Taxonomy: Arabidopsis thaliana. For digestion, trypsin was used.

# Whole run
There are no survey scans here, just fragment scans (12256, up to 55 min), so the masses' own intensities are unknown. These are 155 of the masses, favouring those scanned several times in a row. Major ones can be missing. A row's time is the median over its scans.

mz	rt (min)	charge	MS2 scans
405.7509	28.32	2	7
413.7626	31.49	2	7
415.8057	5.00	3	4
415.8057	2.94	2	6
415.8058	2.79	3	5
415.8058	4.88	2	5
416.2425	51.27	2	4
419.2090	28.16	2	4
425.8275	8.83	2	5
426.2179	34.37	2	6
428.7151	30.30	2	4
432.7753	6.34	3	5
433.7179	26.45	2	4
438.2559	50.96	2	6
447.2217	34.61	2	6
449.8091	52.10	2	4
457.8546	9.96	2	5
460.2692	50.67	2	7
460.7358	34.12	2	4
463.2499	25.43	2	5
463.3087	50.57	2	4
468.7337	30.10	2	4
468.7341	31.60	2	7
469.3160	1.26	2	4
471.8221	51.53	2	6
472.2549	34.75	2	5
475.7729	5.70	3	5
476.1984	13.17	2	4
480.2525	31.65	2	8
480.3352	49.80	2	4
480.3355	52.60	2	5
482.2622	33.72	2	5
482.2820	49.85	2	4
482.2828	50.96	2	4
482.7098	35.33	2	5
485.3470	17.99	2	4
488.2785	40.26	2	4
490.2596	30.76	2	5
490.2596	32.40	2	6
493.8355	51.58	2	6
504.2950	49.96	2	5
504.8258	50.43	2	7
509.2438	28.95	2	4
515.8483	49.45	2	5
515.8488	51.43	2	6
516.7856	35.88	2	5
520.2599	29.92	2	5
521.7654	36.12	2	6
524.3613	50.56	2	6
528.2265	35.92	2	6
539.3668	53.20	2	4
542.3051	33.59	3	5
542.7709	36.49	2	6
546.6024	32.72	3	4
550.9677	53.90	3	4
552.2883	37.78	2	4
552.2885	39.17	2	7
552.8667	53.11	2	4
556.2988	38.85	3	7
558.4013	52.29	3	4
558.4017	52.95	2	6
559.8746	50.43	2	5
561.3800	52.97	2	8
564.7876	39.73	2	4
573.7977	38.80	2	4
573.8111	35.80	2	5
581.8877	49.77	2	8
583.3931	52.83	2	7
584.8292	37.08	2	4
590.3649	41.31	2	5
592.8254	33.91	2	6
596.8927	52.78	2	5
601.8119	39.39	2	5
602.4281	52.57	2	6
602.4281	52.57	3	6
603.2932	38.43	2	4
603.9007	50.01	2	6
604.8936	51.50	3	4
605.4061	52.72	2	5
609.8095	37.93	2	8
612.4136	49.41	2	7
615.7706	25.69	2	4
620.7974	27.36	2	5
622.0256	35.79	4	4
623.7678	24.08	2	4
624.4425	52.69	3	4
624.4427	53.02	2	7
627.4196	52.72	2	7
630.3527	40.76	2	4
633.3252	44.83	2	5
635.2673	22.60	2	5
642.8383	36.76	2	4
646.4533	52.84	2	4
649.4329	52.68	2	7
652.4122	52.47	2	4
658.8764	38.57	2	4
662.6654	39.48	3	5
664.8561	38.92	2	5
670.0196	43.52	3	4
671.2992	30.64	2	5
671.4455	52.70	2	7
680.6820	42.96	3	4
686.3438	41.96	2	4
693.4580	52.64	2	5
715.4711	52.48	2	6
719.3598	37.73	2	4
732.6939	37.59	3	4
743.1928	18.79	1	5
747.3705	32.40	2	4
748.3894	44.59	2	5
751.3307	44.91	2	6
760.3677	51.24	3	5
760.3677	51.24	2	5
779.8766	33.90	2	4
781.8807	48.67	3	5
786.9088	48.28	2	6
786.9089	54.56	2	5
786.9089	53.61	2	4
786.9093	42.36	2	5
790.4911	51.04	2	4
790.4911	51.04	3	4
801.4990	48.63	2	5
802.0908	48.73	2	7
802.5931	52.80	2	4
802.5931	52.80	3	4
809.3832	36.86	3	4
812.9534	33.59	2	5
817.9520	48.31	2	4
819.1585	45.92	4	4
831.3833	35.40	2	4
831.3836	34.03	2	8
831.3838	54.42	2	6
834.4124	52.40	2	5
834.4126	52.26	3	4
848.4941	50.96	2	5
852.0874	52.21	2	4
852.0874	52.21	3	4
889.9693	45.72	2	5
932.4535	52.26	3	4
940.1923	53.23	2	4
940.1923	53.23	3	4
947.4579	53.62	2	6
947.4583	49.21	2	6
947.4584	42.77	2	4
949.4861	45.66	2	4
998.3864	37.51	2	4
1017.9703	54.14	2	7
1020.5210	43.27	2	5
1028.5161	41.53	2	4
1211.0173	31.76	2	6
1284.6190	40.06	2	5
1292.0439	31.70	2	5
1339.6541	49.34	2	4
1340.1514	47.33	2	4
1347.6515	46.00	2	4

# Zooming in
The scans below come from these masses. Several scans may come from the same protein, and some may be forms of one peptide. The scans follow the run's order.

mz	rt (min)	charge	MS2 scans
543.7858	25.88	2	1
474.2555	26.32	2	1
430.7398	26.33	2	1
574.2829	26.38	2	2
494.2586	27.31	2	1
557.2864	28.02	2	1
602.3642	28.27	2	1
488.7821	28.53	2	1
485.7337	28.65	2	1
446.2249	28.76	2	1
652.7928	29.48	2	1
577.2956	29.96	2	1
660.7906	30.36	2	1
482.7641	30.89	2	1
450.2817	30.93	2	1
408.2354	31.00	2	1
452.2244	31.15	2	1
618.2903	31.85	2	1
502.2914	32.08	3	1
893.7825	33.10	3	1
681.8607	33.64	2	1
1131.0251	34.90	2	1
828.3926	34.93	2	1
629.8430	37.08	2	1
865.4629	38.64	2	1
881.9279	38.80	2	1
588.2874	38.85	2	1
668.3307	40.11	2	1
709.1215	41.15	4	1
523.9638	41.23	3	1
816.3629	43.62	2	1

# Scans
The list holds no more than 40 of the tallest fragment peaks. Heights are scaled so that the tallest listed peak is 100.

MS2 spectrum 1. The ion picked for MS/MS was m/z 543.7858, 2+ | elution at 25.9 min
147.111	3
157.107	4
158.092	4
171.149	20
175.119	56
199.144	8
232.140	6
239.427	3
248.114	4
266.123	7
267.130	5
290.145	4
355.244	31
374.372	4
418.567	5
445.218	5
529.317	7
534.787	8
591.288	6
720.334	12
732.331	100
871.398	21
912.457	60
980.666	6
Top hit: VVRPSGSNDR
Probability correct: 75%
Identified fragments:
| m/z | ion |
|---|---|
| 157.107 | y1-H2O |
| 158.092 | y1-NH3 |
| 171.149 | a2 |
| 175.119 | y1 |
| 199.144 | b2 |
| 290.145 | y2 |
| 355.244 | b3 |
| 534.787 | precursor-H2O++ |
| 732.331 | y7 |
| 871.398 | y8-NH3 |
| 912.457 | b9 |

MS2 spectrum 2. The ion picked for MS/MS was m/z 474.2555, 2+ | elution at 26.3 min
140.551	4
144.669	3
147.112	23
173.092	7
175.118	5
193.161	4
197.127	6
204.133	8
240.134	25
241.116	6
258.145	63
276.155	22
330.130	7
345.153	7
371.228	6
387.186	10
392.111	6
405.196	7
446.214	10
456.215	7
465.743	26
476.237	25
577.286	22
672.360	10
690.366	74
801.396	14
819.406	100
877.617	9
Top hit: KELTAEEK
Probability correct: 99%
Identified fragments:
| m/z | ion |
|---|---|
| 147.112 | y1 |
| 173.092 | int(TA) |
| 240.134 | b2-H2O |
| 241.116 | b2-NH3 |
| 258.145 | b2 |
| 276.155 | y2 |
| 330.130 | int(AEE) |
| 371.228 | b3 |
| 387.186 | y3-H2O |
| 405.196 | y3 |
| 465.743 | precursor-NH3++ |
| 476.237 | y4 |
| 577.286 | y5 |
| 672.360 | b6 |
| 690.366 | y6 |
| 801.396 | b7 |
| 819.406 | y7 |

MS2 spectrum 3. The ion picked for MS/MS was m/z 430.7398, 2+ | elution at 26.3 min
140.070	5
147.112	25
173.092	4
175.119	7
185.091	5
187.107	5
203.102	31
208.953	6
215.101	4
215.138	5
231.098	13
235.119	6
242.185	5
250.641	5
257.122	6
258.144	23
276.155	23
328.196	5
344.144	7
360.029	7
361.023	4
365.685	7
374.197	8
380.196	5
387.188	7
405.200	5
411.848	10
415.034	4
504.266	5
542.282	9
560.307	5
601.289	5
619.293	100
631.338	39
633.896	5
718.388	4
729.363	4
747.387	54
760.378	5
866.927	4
Top hit: IKDVEEK
Probability correct: 99%
Identified fragments:
| m/z | ion |
|---|---|
| 147.112 | y1 |
| 187.107 | int(DV-CO) |
| 215.101 | int(DV) |
| 242.185 | b2 |
| 258.144 | y2-H2O |
| 276.155 | y2 |
| 344.144 | int(DVE) |
| 365.685 | y6-NH3++ |
| 374.197 | y6++ |
| 387.188 | y3-H2O |
| 405.200 | y3 |
| 504.266 | y4 |
| 619.293 | y5 |
| 747.387 | y6 |

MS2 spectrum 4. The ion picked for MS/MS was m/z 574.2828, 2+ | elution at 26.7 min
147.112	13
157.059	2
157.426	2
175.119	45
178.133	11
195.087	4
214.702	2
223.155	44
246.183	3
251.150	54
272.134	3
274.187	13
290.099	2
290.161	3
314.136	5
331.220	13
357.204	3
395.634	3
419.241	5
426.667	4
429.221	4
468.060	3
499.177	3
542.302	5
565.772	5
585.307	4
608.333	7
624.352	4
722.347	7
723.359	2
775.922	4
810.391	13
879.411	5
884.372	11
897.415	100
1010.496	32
Top hit: HLSSDSTSSVK
Probability correct: 99%
Identified fragments:
| m/z | ion |
|---|---|
| 147.112 | y1 |
| 223.155 | a2 |
| 246.183 | y2 |
| 251.150 | b2 |
| 290.099 | int(SSD) |
| 314.136 | b6++ |
| 565.772 | precursor-NH3++ |
| 608.333 | y6 |
| 723.359 | y7 |
| 810.391 | y8 |
| 879.411 | y9-H2O |
| 884.372 | b9-H2O |
| 897.415 | y9 |
| 1010.496 | y10 |

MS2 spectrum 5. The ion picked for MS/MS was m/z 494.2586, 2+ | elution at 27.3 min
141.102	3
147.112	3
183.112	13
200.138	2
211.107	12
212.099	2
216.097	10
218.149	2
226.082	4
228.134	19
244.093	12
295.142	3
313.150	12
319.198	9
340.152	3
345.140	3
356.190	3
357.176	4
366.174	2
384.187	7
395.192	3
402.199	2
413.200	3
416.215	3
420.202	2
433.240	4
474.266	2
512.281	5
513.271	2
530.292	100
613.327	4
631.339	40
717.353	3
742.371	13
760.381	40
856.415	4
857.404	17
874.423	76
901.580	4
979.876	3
Top hit: INETPNTAK
Probability correct: 99%
Identified fragments:
| m/z | ion |
|---|---|
| 147.112 | y1 |
| 200.138 | a2 |
| 211.107 | b2-NH3 |
| 216.097 | int(NT) |
| 218.149 | y2 |
| 226.082 | int(NE-H2O) |
| 228.134 | b2 |
| 244.093 | int(NE) |
| 313.150 | int(TPN) |
| 319.198 | y3 |
| 340.152 | b3-NH3 |
| 345.140 | int(NET) |
| 357.176 | b3 |
| 384.187 | int(PNTA) |
| 416.215 | y4-NH3 |
| 433.240 | y4 |
| 512.281 | y5-H2O |
| 530.292 | y5 |
| 613.327 | y6-H2O |
| 631.339 | y6 |
| 742.371 | y7-H2O |
| 760.381 | y7 |
| 856.415 | y8-H2O |
| 857.404 | y8-NH3 |
| 874.423 | y8 |

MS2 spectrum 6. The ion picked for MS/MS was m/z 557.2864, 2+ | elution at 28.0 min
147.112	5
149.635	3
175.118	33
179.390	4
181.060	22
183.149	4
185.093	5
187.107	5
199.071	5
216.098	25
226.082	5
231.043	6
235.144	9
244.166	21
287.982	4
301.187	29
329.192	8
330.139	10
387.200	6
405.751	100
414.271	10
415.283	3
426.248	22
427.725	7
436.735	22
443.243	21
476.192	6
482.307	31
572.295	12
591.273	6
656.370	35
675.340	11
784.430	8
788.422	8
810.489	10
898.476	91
Top hit: SQNQNQLGPK
Probability correct: 99%
Identified fragments:
| m/z | ion |
|---|---|
| 147.112 | y1 |
| 199.071 | b2-NH3 |
| 216.098 | b2 |
| 244.166 | y2 |
| 301.187 | y3 |
| 330.139 | b3 |
| 414.271 | y4 |
| 656.370 | y6 |
| 784.430 | y7 |
| 898.476 | y8 |

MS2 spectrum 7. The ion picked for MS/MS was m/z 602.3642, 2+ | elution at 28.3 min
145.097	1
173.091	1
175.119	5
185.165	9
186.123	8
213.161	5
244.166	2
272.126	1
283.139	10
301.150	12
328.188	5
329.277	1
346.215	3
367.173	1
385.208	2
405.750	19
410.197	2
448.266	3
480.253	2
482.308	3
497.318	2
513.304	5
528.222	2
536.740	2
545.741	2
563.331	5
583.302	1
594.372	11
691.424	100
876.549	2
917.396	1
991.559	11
Top hit: LVDGKPPPRPK
Probability correct: 99%
Identified fragments:
| m/z | ion |
|---|---|
| 185.165 | a2 |
| 186.123 | int(GK) |
| 213.161 | b2 |
| 244.166 | y2 |
| 272.126 | int(VDG) |
| 301.150 | int(DGK) |
| 328.188 | b3 |
| 346.215 | y6++ |
| 385.208 | b4 |
| 448.266 | int(PPPR) |
| 497.318 | y4 |
| 513.304 | b5 |
| 594.372 | y5 |
| 691.424 | y6 |
| 876.549 | y8 |
| 991.559 | y9 |

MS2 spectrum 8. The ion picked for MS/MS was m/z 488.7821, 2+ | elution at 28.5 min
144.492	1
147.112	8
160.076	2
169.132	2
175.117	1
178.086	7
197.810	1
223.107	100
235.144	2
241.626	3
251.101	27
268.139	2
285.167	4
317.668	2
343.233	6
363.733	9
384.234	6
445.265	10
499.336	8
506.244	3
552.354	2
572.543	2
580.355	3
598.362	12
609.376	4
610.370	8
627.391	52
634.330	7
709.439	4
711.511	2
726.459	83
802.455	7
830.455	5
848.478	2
Top hit: SYVQRPVK
Probability correct: 99%
Identified fragments:
| m/z | ion |
|---|---|
| 147.112 | y1 |
| 223.107 | a2 |
| 251.101 | b2 |
| 285.167 | int(QR) |
| 317.668 | b5++ |
| 343.233 | y3 |
| 363.733 | y6++ |
| 384.234 | int(VQR) |
| 445.265 | y7++ |
| 499.336 | y4 |
| 610.370 | y5-NH3 |
| 627.391 | y5 |
| 634.330 | b5 |
| 709.439 | y6-NH3 |
| 726.459 | y6 |
| 802.455 | a7 |
| 830.455 | b7 |

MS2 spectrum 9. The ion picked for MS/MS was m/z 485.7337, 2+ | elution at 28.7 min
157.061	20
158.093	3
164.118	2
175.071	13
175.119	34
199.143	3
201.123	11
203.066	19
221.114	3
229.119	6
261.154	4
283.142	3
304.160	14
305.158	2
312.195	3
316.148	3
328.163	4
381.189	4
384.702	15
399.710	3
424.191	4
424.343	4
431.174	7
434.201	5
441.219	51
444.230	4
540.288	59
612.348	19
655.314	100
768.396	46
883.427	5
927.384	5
Top hit: SDLDVHER
Probability correct: 99%
Identified fragments:
| m/z | ion |
|---|---|
| 158.093 | y1-NH3 |
| 175.071 | a2 |
| 175.119 | y1 |
| 201.123 | int(DL-CO) |
| 203.066 | b2 |
| 229.119 | int(DL) |
| 304.160 | y2 |
| 316.148 | b3 |
| 328.163 | y5++ |
| 384.702 | y6++ |
| 424.191 | y3-NH3 |
| 431.174 | b4 |
| 441.219 | y3 |
| 540.288 | y4 |
| 655.314 | y5 |
| 768.396 | y6 |
| 883.427 | y7 |

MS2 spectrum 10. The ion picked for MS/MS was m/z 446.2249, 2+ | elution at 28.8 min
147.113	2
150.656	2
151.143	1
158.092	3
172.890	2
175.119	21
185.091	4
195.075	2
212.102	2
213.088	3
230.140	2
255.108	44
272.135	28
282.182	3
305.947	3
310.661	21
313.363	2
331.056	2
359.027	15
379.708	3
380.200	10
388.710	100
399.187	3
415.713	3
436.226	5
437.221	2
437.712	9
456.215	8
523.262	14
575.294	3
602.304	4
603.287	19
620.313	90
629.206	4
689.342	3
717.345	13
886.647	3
Top hit: DRPSFNR
Probability correct: 99%
Identified fragments:
| m/z | ion |
|---|---|
| 158.092 | y1-NH3 |
| 175.119 | y1 |
| 185.091 | int(PS) |
| 255.108 | b2-NH3 |
| 272.135 | b2 |
| 310.661 | y5++ |
| 379.708 | y6-H2O++ |
| 380.200 | y6-NH3++ |
| 388.710 | y6++ |
| 436.226 | y3 |
| 437.221 | precursor-H2O++ |
| 437.712 | precursor-NH3++ |
| 456.215 | b4 |
| 523.262 | y4 |
| 575.294 | a5 |
| 602.304 | y5-H2O |
| 603.287 | b5 |
| 620.313 | y5 |

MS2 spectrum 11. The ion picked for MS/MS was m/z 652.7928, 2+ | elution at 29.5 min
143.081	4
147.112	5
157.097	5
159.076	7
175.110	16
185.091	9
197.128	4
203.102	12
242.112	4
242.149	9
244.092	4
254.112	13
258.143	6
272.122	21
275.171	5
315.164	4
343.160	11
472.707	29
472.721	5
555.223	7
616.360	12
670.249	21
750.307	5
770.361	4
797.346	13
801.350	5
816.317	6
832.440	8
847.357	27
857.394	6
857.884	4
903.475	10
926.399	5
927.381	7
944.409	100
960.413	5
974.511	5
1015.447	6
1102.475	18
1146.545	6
Top hit: TTSAPPNMDDQK
Probability correct: 99%
Identified fragments:
| m/z | ion |
|---|---|
| 147.112 | y1 |
| 159.076 | int(SA) |
| 175.110 | a2 |
| 185.091 | b2-H2O |
| 203.102 | b2 |
| 244.092 | int(DQ) |
| 258.143 | y2-NH3 |
| 272.122 | b3-H2O |
| 275.171 | y2 |
| 343.160 | b4-H2O |
| 472.707 | y8++ |
| 555.223 | int(PPNMD) |
| 670.249 | int(PPNMDD) |
| 750.307 | y6 |
| 847.357 | y7 |
| 926.399 | y8-H2O |
| 927.381 | y8-NH3 |
| 944.409 | y8 |
| 1015.447 | y9 |
| 1102.475 | y10 |

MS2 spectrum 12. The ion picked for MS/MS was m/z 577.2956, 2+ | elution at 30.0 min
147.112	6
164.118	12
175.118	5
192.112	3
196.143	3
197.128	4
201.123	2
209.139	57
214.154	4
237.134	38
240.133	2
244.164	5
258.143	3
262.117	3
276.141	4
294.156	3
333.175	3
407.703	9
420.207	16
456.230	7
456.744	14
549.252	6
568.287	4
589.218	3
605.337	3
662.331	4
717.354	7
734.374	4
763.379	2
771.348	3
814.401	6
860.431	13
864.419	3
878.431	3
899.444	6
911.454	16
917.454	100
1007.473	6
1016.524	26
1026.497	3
Top hit: HVGPTLESGEK
Probability correct: 99%
Identified fragments:
| m/z | ion |
|---|---|
| 147.112 | y1 |
| 209.139 | a2 |
| 237.134 | b2 |
| 258.143 | y2-H2O |
| 276.141 | b3-H2O |
| 294.156 | b3 |
| 333.175 | y3 |
| 420.207 | y4 |
| 549.252 | y5 |
| 568.287 | precursor-H2O++ |
| 605.337 | b6 |
| 662.331 | y6 |
| 734.374 | b7 |
| 763.379 | y7 |
| 860.431 | y8 |
| 878.431 | b9 |
| 899.444 | y9-H2O |
| 917.454 | y9 |
| 1007.473 | b10 |
| 1016.524 | y10 |

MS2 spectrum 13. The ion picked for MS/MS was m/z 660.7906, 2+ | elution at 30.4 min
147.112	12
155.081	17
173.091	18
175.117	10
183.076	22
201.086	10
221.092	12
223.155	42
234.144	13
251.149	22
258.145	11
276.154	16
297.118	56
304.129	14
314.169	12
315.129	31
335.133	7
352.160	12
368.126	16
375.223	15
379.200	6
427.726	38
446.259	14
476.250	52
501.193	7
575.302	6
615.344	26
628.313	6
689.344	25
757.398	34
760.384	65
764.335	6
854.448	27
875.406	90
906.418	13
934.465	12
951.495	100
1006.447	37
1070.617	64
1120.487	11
Top hit: EANMDANEAVEK
Probability correct: 99%
Identified fragments:
| m/z | ion |
|---|---|
| 147.112 | y1 |
| 173.091 | a2 |
| 183.076 | b2-H2O |
| 201.086 | b2 |
| 258.145 | y2-H2O |
| 276.154 | y2 |
| 297.118 | b3-H2O |
| 315.129 | b3 |
| 375.223 | y3 |
| 446.259 | y4 |
| 575.302 | y5 |
| 689.344 | y6 |
| 760.384 | y7 |
| 875.406 | y8 |
| 1006.447 | y9 |
| 1120.487 | y10 |

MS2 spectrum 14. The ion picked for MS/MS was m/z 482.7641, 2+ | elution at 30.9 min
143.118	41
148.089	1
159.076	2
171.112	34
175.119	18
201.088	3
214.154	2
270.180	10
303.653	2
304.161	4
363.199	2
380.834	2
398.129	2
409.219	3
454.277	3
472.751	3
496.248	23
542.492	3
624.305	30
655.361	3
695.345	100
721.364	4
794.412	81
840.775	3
Top hit: AVVAQSYAR
Probability correct: 99%
Identified fragments:
| m/z | ion |
|---|---|
| 143.118 | a2 |
| 171.112 | b2 |
| 175.119 | y1 |
| 270.180 | b3 |
| 303.653 | y5-H2O++ |
| 409.219 | y3 |
| 496.248 | y4 |
| 624.305 | y5 |
| 695.345 | y6 |
| 794.412 | y7 |

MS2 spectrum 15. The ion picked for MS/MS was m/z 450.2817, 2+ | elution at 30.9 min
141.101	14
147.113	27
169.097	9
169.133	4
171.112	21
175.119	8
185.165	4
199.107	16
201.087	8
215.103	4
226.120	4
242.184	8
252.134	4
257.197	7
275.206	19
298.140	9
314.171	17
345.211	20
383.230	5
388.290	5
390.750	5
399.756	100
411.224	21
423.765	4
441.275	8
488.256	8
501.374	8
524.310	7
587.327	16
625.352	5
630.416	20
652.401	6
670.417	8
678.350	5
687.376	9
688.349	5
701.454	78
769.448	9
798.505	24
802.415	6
Top hit: TPAEILKK
Probability correct: 99%
Identified fragments:
| m/z | ion |
|---|---|
| 141.101 | int(PA-CO) |
| 147.113 | y1 |
| 169.097 | int(PA) |
| 171.112 | a2 |
| 199.107 | b2 |
| 201.087 | int(AE) |
| 242.184 | int(LK) |
| 252.134 | b3-H2O |
| 257.197 | y2-H2O |
| 275.206 | y2 |
| 298.140 | int(PAE) |
| 314.171 | int(AEI) |
| 388.290 | y3 |
| 390.750 | y7-H2O++ |
| 399.756 | y7++ |
| 411.224 | int(PAEI) |
| 441.275 | precursor-H2O++ |
| 501.374 | y4 |
| 625.352 | b6 |
| 630.416 | y5 |
| 652.401 | int(PAEILK) |
| 701.454 | y6 |
| 798.505 | y7 |

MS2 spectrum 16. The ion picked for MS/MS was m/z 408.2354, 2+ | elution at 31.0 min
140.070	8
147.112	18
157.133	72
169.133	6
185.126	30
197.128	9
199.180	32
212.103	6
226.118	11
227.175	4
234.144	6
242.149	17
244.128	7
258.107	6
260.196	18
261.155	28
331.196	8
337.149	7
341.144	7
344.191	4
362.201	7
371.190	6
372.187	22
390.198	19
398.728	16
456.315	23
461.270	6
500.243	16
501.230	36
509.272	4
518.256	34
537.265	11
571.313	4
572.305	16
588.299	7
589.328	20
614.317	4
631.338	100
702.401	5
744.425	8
Top hit: ALLQENK
Probability correct: 99%
Identified fragments:
| m/z | ion |
|---|---|
| 147.112 | y1 |
| 157.133 | a2 |
| 185.126 | b2 |
| 199.180 | int(LL-CO) |
| 227.175 | int(LL) |
| 242.149 | int(LQ) |
| 244.128 | y2-NH3 |
| 258.107 | int(QE) |
| 261.155 | y2 |
| 371.190 | int(LQE) |
| 372.187 | y3-H2O |
| 390.198 | y3 |
| 500.243 | y4-H2O |
| 501.230 | y4-NH3 |
| 518.256 | y4 |
| 614.317 | y5-NH3 |
| 631.338 | y5 |
| 744.425 | y6 |

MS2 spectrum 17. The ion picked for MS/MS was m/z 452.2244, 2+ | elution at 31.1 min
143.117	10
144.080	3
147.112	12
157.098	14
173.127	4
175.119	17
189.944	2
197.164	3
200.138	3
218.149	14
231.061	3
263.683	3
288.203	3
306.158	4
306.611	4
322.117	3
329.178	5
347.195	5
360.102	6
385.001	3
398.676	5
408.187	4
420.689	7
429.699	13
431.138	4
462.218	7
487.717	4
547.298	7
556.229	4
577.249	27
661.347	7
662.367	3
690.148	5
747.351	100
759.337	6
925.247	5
Top hit: GVGLDDEAK
Probability correct: 99%
Identified fragments:
| m/z | ion |
|---|---|
| 147.112 | y1 |
| 157.098 | b2 |
| 200.138 | y2-H2O |
| 218.149 | y2 |
| 231.061 | int(DD) |
| 329.178 | y3-H2O |
| 347.195 | y3 |
| 360.102 | int(DDE) |
| 431.138 | int(DDEA) |
| 462.218 | y4 |
| 577.249 | y5 |
| 747.351 | y7 |

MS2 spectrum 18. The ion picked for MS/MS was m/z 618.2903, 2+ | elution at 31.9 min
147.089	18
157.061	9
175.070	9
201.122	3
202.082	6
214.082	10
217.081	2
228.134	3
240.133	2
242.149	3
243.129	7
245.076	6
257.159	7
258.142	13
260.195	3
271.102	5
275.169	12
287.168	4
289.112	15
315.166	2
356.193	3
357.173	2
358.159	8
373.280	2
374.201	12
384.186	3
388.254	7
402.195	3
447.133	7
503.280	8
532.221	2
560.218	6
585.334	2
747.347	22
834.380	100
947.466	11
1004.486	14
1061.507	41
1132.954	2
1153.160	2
Top hit: SSGGLSEDDIQK
Probability correct: 99%
Identified fragments:
| m/z | ion |
|---|---|
| 157.061 | b2-H2O |
| 175.070 | b2 |
| 201.122 | int(LS) |
| 202.082 | int(SGG) |
| 214.082 | b3-H2O |
| 217.081 | int(SE) |
| 228.134 | int(GGL) |
| 242.149 | int(IQ) |
| 245.076 | int(ED) |
| 257.159 | y2-H2O |
| 258.142 | y2-NH3 |
| 271.102 | b4-H2O |
| 275.169 | y2 |
| 289.112 | b4 |
| 315.166 | int(SGGL) |
| 357.173 | int(DIQ) |
| 374.201 | a5 |
| 384.186 | b5-H2O |
| 388.254 | y3 |
| 402.195 | b5 |
| 447.133 | int(SEDD) |
| 503.280 | y4 |
| 747.347 | y6 |
| 834.380 | y7 |
| 947.466 | y8 |
| 1004.486 | y9 |
| 1061.507 | y10 |

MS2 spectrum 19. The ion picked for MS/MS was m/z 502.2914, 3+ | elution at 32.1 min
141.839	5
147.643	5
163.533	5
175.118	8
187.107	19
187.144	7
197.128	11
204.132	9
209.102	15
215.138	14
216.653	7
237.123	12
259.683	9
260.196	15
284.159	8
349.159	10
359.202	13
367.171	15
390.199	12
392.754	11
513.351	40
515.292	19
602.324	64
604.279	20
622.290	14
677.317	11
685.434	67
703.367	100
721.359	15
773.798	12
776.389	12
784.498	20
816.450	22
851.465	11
Top hit: AHSAPGTVVTAPLRK
Probability correct: 90%
Identified fragments:
| m/z | ion |
|---|---|
| 209.102 | b2 |
| 349.159 | b4-H2O |
| 367.171 | b4 |
| 392.754 | y7++ |
| 513.351 | y4 |
| 604.279 | b7-H2O |
| 622.290 | b7 |
| 685.434 | y6 |
| 721.359 | b8 |
| 784.498 | y7 |

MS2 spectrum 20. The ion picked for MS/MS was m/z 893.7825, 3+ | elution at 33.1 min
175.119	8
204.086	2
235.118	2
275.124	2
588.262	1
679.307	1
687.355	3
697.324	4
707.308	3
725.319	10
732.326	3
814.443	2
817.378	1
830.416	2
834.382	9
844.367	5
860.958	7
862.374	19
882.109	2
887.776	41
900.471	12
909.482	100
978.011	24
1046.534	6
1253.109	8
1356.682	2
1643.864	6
Top hit: EQTTQHHPPHISSLVVRPSGSNDR
Probability correct: 90%
Identified fragments:
| m/z | ion |
|---|---|
| 175.119 | y1 |
| 235.118 | int(HP) |
| 275.124 | int(HH) |
| 588.262 | b5 |
| 687.355 | y13++ |
| 697.324 | b12++ |
| 707.308 | b6-H2O |
| 725.319 | b6 |
| 732.326 | y7 |
| 834.382 | a7 |
| 844.367 | b7-H2O |
| 860.958 | y16++ |
| 862.374 | b7 |
| 887.776 | precursor-H2O+++ |
| 900.471 | y17-H2O++ |
| 909.482 | y17++ |
| 978.011 | y18++ |
| 1046.534 | y19++ |
| 1253.109 | b23++ |
| 1356.682 | y13-NH3 |

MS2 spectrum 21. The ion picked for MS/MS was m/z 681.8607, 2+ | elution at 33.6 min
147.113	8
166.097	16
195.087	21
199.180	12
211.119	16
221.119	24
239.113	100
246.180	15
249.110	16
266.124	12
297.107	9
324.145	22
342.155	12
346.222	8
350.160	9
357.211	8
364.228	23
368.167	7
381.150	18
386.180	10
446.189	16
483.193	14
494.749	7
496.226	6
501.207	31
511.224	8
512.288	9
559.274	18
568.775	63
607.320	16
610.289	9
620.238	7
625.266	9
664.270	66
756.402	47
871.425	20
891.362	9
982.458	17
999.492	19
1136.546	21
Top hit: LIHQDPFHEVK
Probability correct: 99%
Identified fragments:
| m/z | ion |
|---|---|
| 147.113 | y1 |
| 199.180 | a2 |
| 246.180 | y2 |
| 346.222 | b3-H2O |
| 357.211 | y3-H2O |
| 364.228 | b3 |
| 381.150 | int(HQD) |
| 494.749 | b8++ |
| 512.288 | y4 |
| 559.274 | b9++ |
| 568.775 | y9++ |
| 607.320 | b5 |
| 756.402 | y6 |
| 871.425 | y7 |
| 982.458 | y8-NH3 |
| 999.492 | y8 |
| 1136.546 | y9 |

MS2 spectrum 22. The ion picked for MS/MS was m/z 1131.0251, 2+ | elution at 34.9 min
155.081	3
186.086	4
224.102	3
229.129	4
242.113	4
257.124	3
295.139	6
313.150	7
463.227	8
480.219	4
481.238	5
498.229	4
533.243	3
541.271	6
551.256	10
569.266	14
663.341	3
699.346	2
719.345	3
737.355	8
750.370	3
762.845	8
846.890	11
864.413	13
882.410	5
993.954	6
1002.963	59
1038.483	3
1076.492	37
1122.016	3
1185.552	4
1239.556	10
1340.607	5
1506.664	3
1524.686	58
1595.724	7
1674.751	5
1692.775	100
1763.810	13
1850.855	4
Top hit: GAGAPGSAPAPSTYPDNSSLSSNR
Probability correct: 99%
Identified fragments:
| m/z | ion |
|---|---|
| 155.081 | int(PG) |
| 186.086 | b3 |
| 224.102 | int(PGS-H2O) |
| 229.129 | a4 |
| 242.113 | int(PGS) |
| 257.124 | b4 |
| 313.150 | int(APGS) |
| 463.227 | y4 |
| 480.219 | b7-H2O |
| 481.238 | int(PGSAPA) |
| 498.229 | b7 |
| 541.271 | a8 |
| 551.256 | b8-H2O |
| 569.266 | b8 |
| 663.341 | y6 |
| 719.345 | b10-H2O |
| 737.355 | b10 |
| 750.370 | y7 |
| 762.845 | y14++ |
| 846.890 | y16++ |
| 864.413 | y8 |
| 882.410 | y17++ |
| 993.954 | y20-H2O++ |
| 1002.963 | y20++ |
| 1038.483 | y21++ |
| 1076.492 | y10 |
| 1122.016 | precursor-H2O++ |
| 1185.552 | b14 |
| 1239.556 | y11 |
| 1340.607 | y12 |
| 1506.664 | y14-H2O |
| 1524.686 | y14 |
| 1595.724 | y15 |
| 1674.751 | y16-H2O |
| 1692.775 | y16 |
| 1763.810 | y17 |
| 1850.855 | y18 |

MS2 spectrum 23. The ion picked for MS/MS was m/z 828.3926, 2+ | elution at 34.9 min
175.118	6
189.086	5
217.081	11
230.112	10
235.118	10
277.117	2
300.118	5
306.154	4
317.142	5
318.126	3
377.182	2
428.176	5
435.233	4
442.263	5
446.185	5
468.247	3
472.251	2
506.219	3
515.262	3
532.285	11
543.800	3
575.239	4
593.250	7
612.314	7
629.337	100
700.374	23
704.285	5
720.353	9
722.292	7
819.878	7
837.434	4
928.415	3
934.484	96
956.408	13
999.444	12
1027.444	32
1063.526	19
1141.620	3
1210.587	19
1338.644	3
Top hit: SETQFEPHAPPPYR
Probability correct: 99%
Identified fragments:
| m/z | ion |
|---|---|
| 175.118 | y1 |
| 189.086 | a2 |
| 217.081 | b2 |
| 230.112 | int(TQ) |
| 235.118 | int(PH) |
| 277.117 | int(FE) |
| 300.118 | b3-H2O |
| 306.154 | int(PHA) |
| 318.126 | b3 |
| 377.182 | int(TQF) |
| 428.176 | b4-H2O |
| 435.233 | y3 |
| 446.185 | b4 |
| 506.219 | int(ETQF) |
| 515.262 | y4-NH3 |
| 532.285 | y4 |
| 575.239 | b5-H2O |
| 593.250 | b5 |
| 612.314 | y5-NH3 |
| 629.337 | y5 |
| 700.374 | y6 |
| 704.285 | b6-H2O |
| 720.353 | y12++ |
| 722.292 | b6 |
| 819.878 | precursor-NH3++ |
| 837.434 | y7 |
| 928.415 | a8 |
| 934.484 | y8 |
| 956.408 | b8 |
| 999.444 | a9 |
| 1027.444 | b9 |
| 1063.526 | y9 |
| 1210.587 | y10 |
| 1338.644 | y11 |

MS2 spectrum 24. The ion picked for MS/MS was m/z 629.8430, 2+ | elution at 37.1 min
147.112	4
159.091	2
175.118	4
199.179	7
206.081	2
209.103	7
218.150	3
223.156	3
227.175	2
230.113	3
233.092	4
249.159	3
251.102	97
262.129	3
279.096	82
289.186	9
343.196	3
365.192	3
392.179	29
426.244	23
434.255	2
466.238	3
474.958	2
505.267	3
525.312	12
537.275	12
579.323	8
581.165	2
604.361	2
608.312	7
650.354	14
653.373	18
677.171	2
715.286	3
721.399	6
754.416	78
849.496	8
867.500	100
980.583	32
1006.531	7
Top hit: DYILTQVHAAK
Probability correct: 99%
Identified fragments:
| m/z | ion |
|---|---|
| 147.112 | y1 |
| 199.179 | int(IL-CO) |
| 209.103 | int(HA) |
| 218.150 | y2 |
| 227.175 | int(IL) |
| 230.113 | int(TQ) |
| 251.102 | a2 |
| 279.096 | b2 |
| 289.186 | y3 |
| 343.196 | int(LTQ) |
| 365.192 | int(QVH) |
| 392.179 | b3 |
| 426.244 | y4 |
| 434.255 | y8++ |
| 466.238 | int(TQVH) |
| 505.267 | b4 |
| 525.312 | y5 |
| 653.373 | y6 |
| 754.416 | y7 |
| 849.496 | y8-H2O |
| 867.500 | y8 |
| 980.583 | y9 |

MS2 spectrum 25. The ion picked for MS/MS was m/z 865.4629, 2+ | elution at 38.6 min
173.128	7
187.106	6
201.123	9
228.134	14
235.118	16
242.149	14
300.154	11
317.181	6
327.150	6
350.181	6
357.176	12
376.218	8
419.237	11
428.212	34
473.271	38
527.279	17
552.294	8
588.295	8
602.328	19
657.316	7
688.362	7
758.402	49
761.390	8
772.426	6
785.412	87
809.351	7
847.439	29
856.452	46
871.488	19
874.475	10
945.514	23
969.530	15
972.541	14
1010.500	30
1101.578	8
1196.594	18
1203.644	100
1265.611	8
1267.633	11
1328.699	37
Top hit: ADIQVPHIAPPSQTQK
Probability correct: 99%
Identified fragments:
| m/z | ion |
|---|---|
| 228.134 | int(QV) |
| 235.118 | int(PH) |
| 242.149 | int(IQ) |
| 300.154 | b3 |
| 357.176 | int(DIQ) |
| 376.218 | y3 |
| 419.237 | int(PHIA) |
| 428.212 | b4 |
| 527.279 | b5 |
| 602.328 | y11++ |
| 688.362 | y6 |
| 761.390 | b7 |
| 772.426 | y14++ |
| 785.412 | y7 |
| 856.452 | y8 |
| 874.475 | b8 |
| 945.514 | b9 |
| 969.530 | y9 |
| 1203.644 | y11 |

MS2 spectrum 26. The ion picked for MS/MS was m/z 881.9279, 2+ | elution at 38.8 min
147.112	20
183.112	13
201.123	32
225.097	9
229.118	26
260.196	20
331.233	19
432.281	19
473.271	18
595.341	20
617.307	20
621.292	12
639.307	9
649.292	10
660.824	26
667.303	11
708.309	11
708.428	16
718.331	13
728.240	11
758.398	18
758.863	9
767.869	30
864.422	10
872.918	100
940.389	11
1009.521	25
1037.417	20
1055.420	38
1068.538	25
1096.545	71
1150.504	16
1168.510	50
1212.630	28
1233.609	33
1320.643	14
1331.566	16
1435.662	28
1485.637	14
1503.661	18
Top hit: EVVDSHSDADIYTALK
Probability correct: 99%
Identified fragments:
| m/z | ion |
|---|---|
| 147.112 | y1 |
| 201.123 | a2 |
| 225.097 | int(SH) |
| 229.118 | b2 |
| 260.196 | y2 |
| 331.233 | y3 |
| 432.281 | y4 |
| 595.341 | y5 |
| 617.307 | y11++ |
| 639.307 | a6 |
| 649.292 | b6-H2O |
| 660.824 | y12++ |
| 667.303 | b6 |
| 708.428 | y6 |
| 718.331 | y13++ |
| 758.863 | y14-H2O++ |
| 767.869 | y14++ |
| 872.918 | precursor-H2O++ |
| 940.389 | b9 |
| 1009.521 | y9 |
| 1037.417 | b10-H2O |
| 1055.420 | b10 |
| 1096.545 | y10 |
| 1150.504 | b11-H2O |
| 1168.510 | b11 |
| 1233.609 | y11 |
| 1320.643 | y12 |
| 1331.566 | b12 |
| 1435.662 | y13 |
| 1485.637 | b14-H2O |
| 1503.661 | b14 |

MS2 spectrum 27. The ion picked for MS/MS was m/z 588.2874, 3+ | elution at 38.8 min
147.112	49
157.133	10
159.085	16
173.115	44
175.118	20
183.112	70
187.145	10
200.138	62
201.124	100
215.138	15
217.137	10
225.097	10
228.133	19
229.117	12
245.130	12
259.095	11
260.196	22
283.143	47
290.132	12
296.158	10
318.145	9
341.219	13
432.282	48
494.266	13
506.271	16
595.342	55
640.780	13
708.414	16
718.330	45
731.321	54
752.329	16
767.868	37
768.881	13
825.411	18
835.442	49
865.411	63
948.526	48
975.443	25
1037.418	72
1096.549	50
Same neutral mass as scan 26, at another charge and at about the same time. Shared peaks include scan 26's b2, y1, y2, y4, y5, y10, y13++ and y14++.
Top hit: EVVDSHSDADIYTALK
Probability correct: 90%
Identified fragments:
| m/z | ion |
|---|---|
| 147.112 | y1 |
| 201.124 | a2 |
| 225.097 | int(SH) |
| 229.117 | b2 |
| 260.196 | y2 |
| 432.282 | y4 |
| 595.342 | y5 |
| 718.330 | y13++ |
| 752.329 | b14++ |
| 767.868 | y14++ |
| 1037.418 | b10-H2O |
| 1096.549 | y10 |

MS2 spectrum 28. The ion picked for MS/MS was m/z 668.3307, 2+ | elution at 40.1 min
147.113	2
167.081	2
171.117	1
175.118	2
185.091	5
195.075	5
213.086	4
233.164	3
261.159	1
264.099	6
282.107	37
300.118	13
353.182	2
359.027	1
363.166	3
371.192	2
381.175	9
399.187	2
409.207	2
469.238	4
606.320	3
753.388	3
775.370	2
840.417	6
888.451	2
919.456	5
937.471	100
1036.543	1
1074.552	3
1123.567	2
Top hit: DPSVPSFSGSSIR
Probability correct: 99%
Identified fragments:
| m/z | ion |
|---|---|
| 175.118 | y1 |
| 185.091 | a2 |
| 195.075 | b2-H2O |
| 213.086 | b2 |
| 282.107 | b3-H2O |
| 300.118 | b3 |
| 371.192 | a4 |
| 381.175 | b4-H2O |
| 399.187 | b4 |
| 469.238 | y9++ |
| 606.320 | y6 |
| 753.388 | y7 |
| 840.417 | y8 |
| 919.456 | y9-H2O |
| 937.471 | y9 |
| 1036.543 | y10 |
| 1123.567 | y11 |

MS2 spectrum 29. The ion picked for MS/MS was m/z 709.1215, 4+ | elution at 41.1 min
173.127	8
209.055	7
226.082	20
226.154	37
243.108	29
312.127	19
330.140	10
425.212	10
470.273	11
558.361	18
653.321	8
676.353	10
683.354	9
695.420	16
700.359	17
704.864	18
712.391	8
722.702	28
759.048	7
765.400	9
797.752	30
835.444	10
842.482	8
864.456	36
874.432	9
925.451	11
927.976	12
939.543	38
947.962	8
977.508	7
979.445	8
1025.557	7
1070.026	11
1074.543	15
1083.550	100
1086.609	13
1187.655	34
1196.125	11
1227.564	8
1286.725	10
Top hit: NQSLPKPDVSEQSHVTFPFHLQVAK
Probability correct: 99%
Identified fragments:
| m/z | ion |
|---|---|
| 226.082 | b2-NH3 |
| 226.154 | int(PK) |
| 243.108 | b2 |
| 312.127 | b3-H2O |
| 330.140 | b3 |
| 425.212 | b4-H2O |
| 470.273 | y8++ |
| 558.361 | y5 |
| 653.321 | b12-H2O++ |
| 695.420 | y6 |
| 704.864 | precursor-NH3++++ |
| 712.391 | y12++ |
| 722.702 | y19+++ |
| 765.400 | y20+++ |
| 797.752 | y21+++ |
| 835.444 | y22+++ |
| 842.482 | y7 |
| 864.456 | y23+++ |
| 874.432 | b16++ |
| 927.976 | y16++ |
| 939.543 | y8 |
| 947.962 | b17++ |
| 977.508 | y17++ |
| 1070.026 | b19++ |
| 1074.543 | y19-H2O++ |
| 1083.550 | y19++ |
| 1086.609 | y9 |
| 1187.655 | y10 |
| 1196.125 | y21++ |
| 1286.725 | y11 |

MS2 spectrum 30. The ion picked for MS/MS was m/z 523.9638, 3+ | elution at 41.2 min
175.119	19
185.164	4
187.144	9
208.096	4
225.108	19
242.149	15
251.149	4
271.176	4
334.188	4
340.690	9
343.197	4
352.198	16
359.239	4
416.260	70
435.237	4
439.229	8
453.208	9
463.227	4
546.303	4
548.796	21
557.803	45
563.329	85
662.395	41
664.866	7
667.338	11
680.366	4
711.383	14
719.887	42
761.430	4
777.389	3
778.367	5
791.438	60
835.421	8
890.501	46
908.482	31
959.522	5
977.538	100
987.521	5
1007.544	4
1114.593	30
Top hit: IQTIHSVEVFGAIR
Probability correct: 99%
Identified fragments:
| m/z | ion |
|---|---|
| 175.119 | y1 |
| 242.149 | b2 |
| 251.149 | int(IH) |
| 271.176 | y2-NH3 |
| 334.188 | int(TIH-H2O) |
| 340.690 | b6++ |
| 343.197 | b3 |
| 352.198 | int(TIH) |
| 359.239 | y3 |
| 416.260 | y4 |
| 439.229 | int(TIHS) |
| 453.208 | int(HSVE) |
| 546.303 | y5-NH3 |
| 548.796 | y10-H2O++ |
| 557.803 | y10++ |
| 563.329 | y5 |
| 662.395 | y6 |
| 664.866 | y12++ |
| 680.366 | b6 |
| 719.887 | y13-H2O++ |
| 761.430 | b7-H2O |
| 791.438 | y7 |
| 890.501 | y8 |
| 908.482 | b8 |
| 959.522 | y9-H2O |
| 977.538 | y9 |
| 1007.544 | b9 |
| 1114.593 | y10 |

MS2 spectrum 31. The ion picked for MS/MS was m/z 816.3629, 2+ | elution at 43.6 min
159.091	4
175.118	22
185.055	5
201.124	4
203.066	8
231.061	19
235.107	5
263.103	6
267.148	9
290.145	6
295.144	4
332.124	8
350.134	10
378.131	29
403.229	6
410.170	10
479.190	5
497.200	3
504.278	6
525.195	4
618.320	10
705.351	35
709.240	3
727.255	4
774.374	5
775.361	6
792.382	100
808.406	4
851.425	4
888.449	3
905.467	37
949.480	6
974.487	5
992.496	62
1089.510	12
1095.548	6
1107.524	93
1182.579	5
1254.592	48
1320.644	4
Top hit: DDFFDSLSSNTIDR
Probability correct: 99%
Identified fragments:
| m/z | ion |
|---|---|
| 175.118 | y1 |
| 201.124 | int(SL) |
| 203.066 | a2 |
| 231.061 | b2 |
| 235.107 | int(DF-CO) |
| 263.103 | int(DF) |
| 267.148 | int(FF-CO) |
| 290.145 | y2 |
| 295.144 | int(FF) |
| 350.134 | a3 |
| 378.131 | b3 |
| 403.229 | y3 |
| 410.170 | int(DFF) |
| 497.200 | a4 |
| 504.278 | y4 |
| 525.195 | b4 |
| 618.320 | y5 |
| 705.351 | y6 |
| 709.240 | b6-H2O |
| 727.255 | b6 |
| 774.374 | y7-H2O |
| 775.361 | y7-NH3 |
| 792.382 | y7 |
| 905.467 | y8 |
| 974.487 | y9-H2O |
| 992.496 | y9 |
| 1089.510 | y10-H2O |
| 1107.524 | y10 |
| 1254.592 | y11 |

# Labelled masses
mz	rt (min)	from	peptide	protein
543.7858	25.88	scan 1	VVRPSGSNDR (uncertain)	RNA-binding protein-like protein (F4JM55), if the peptide is right
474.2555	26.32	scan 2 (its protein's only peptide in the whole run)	KELTAEEK	RGGC (rests on one peptide)
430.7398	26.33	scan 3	IKDVEEK	T23E23.10 (Q9LRA0)
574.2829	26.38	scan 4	HLSSDSTSSVK	EIF4G
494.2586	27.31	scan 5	INETPNTAK	EIF4G
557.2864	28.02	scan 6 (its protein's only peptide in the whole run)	SQNQNQLGPK	TCP20 (rests on one peptide)
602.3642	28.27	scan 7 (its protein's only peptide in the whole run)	LVDGKPPPRPK	TIF3D1 (rests on one peptide)
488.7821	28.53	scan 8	SYVQRPVK	Chaperone DnaJ-domain superfamily protein (Q9C580)
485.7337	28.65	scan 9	SDLDVHER	SKD1
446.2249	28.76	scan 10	DRPSFNR	RNA-binding protein-like protein (F4JM55)
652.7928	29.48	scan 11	TTSAPPNMDDQK	EIF4G
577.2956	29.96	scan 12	HVGPTLESGEK	T23E23.10 (Q9LRA0)
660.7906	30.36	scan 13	EANMDANEAVEK	GBF-interacting protein 1 N-terminal domain-containing protein (Q9LVK1)
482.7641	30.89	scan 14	AVVAQSYAR	SSU1
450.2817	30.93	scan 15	TPAEILKK	SAP130A
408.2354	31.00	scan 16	ALLQENK	DNA/RNA-binding protein Alba-like domain-containing protein (A0A654EDD5)
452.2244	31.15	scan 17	GVGLDDEAK	GBF-interacting protein 1 N-terminal domain-containing protein (Q9LVK1)
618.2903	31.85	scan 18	SSGGLSEDDIQK	HSP70-10
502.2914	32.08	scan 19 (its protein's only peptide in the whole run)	AHSAPGTVVTAPLRK	DDB1- and CUL4-associated factor 13 (A0A7G2F4C7) (rests on one peptide)
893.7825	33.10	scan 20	EQTTQHHPPHISSLVVRPSGSNDR	RNA-binding protein-like protein (F4JM55)
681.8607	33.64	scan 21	LIHQDPFHEVK	GBF-interacting protein 1 N-terminal domain-containing protein (Q9LVK1)
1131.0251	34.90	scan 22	GAGAPGSAPAPSTYPDNSSLSSNR	EIF4G
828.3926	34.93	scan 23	SETQFEPHAPPPYR	EULS3
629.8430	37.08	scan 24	DYILTQVHAAK	Chaperone DnaJ-domain superfamily protein (Q9C580)
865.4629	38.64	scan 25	ADIQVPHIAPPSQTQK	EIF4G
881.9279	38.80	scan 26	EVVDSHSDADIYTALK	GBF-interacting protein 1 N-terminal domain-containing protein (Q9LVK1)
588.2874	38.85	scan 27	EVVDSHSDADIYTALK	GBF-interacting protein 1 N-terminal domain-containing protein (Q9LVK1)
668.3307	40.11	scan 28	DPSVPSFSGSSIR	GBF-interacting protein 1 N-terminal domain-containing protein (Q9LVK1)
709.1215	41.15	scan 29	NQSLPKPDVSEQSHVTFPFHLQVAK	GIP1L
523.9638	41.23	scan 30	IQTIHSVEVFGAIR	SAP130A
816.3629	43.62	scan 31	DDFFDSLSSNTIDR	DCP5

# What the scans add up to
- Scans 3 and 12: 2 peptides of T23E23.10 (Q9LRA0). These scans cover residues 256-262 and 613-623 of its 762 residues.
- Scans 4, 5, 11, 22 and 25: 5 peptides of Eukaryotic translation initiation factor 4G (EIF4G, Q76E23). These scans cover residues 42-65, 142-150, 178-189, 235-250 and 491-501 of its 1727 residues.
- Scans 8 and 24: 2 peptides of Chaperone DnaJ-domain superfamily protein (At5g22080, Q9C580). These scans cover residues 96-106 and 237-244 of its 246 residues.
- Scans 10 and 20: 2 peptides of RNA-binding protein-like protein (At4g28990, F4JM55). These scans cover residues 7-30 and 48-54 of its 395 residues. Scan 1 may belong here too.
- Scans 13, 17, 21, 26, 27 and 28: 5 peptides of GBF-interacting protein 1 N-terminal domain-containing protein (Q9LVK1). These scans cover residues 12-20, 28-66 and 277-289 of its 870 residues.
- Scans 15 and 30: 2 peptides of Spliceosome-associated protein 130 A (SAP130A, P0DKL4). These scans cover residues 49-62 and 1198-1205 of its 1214 residues.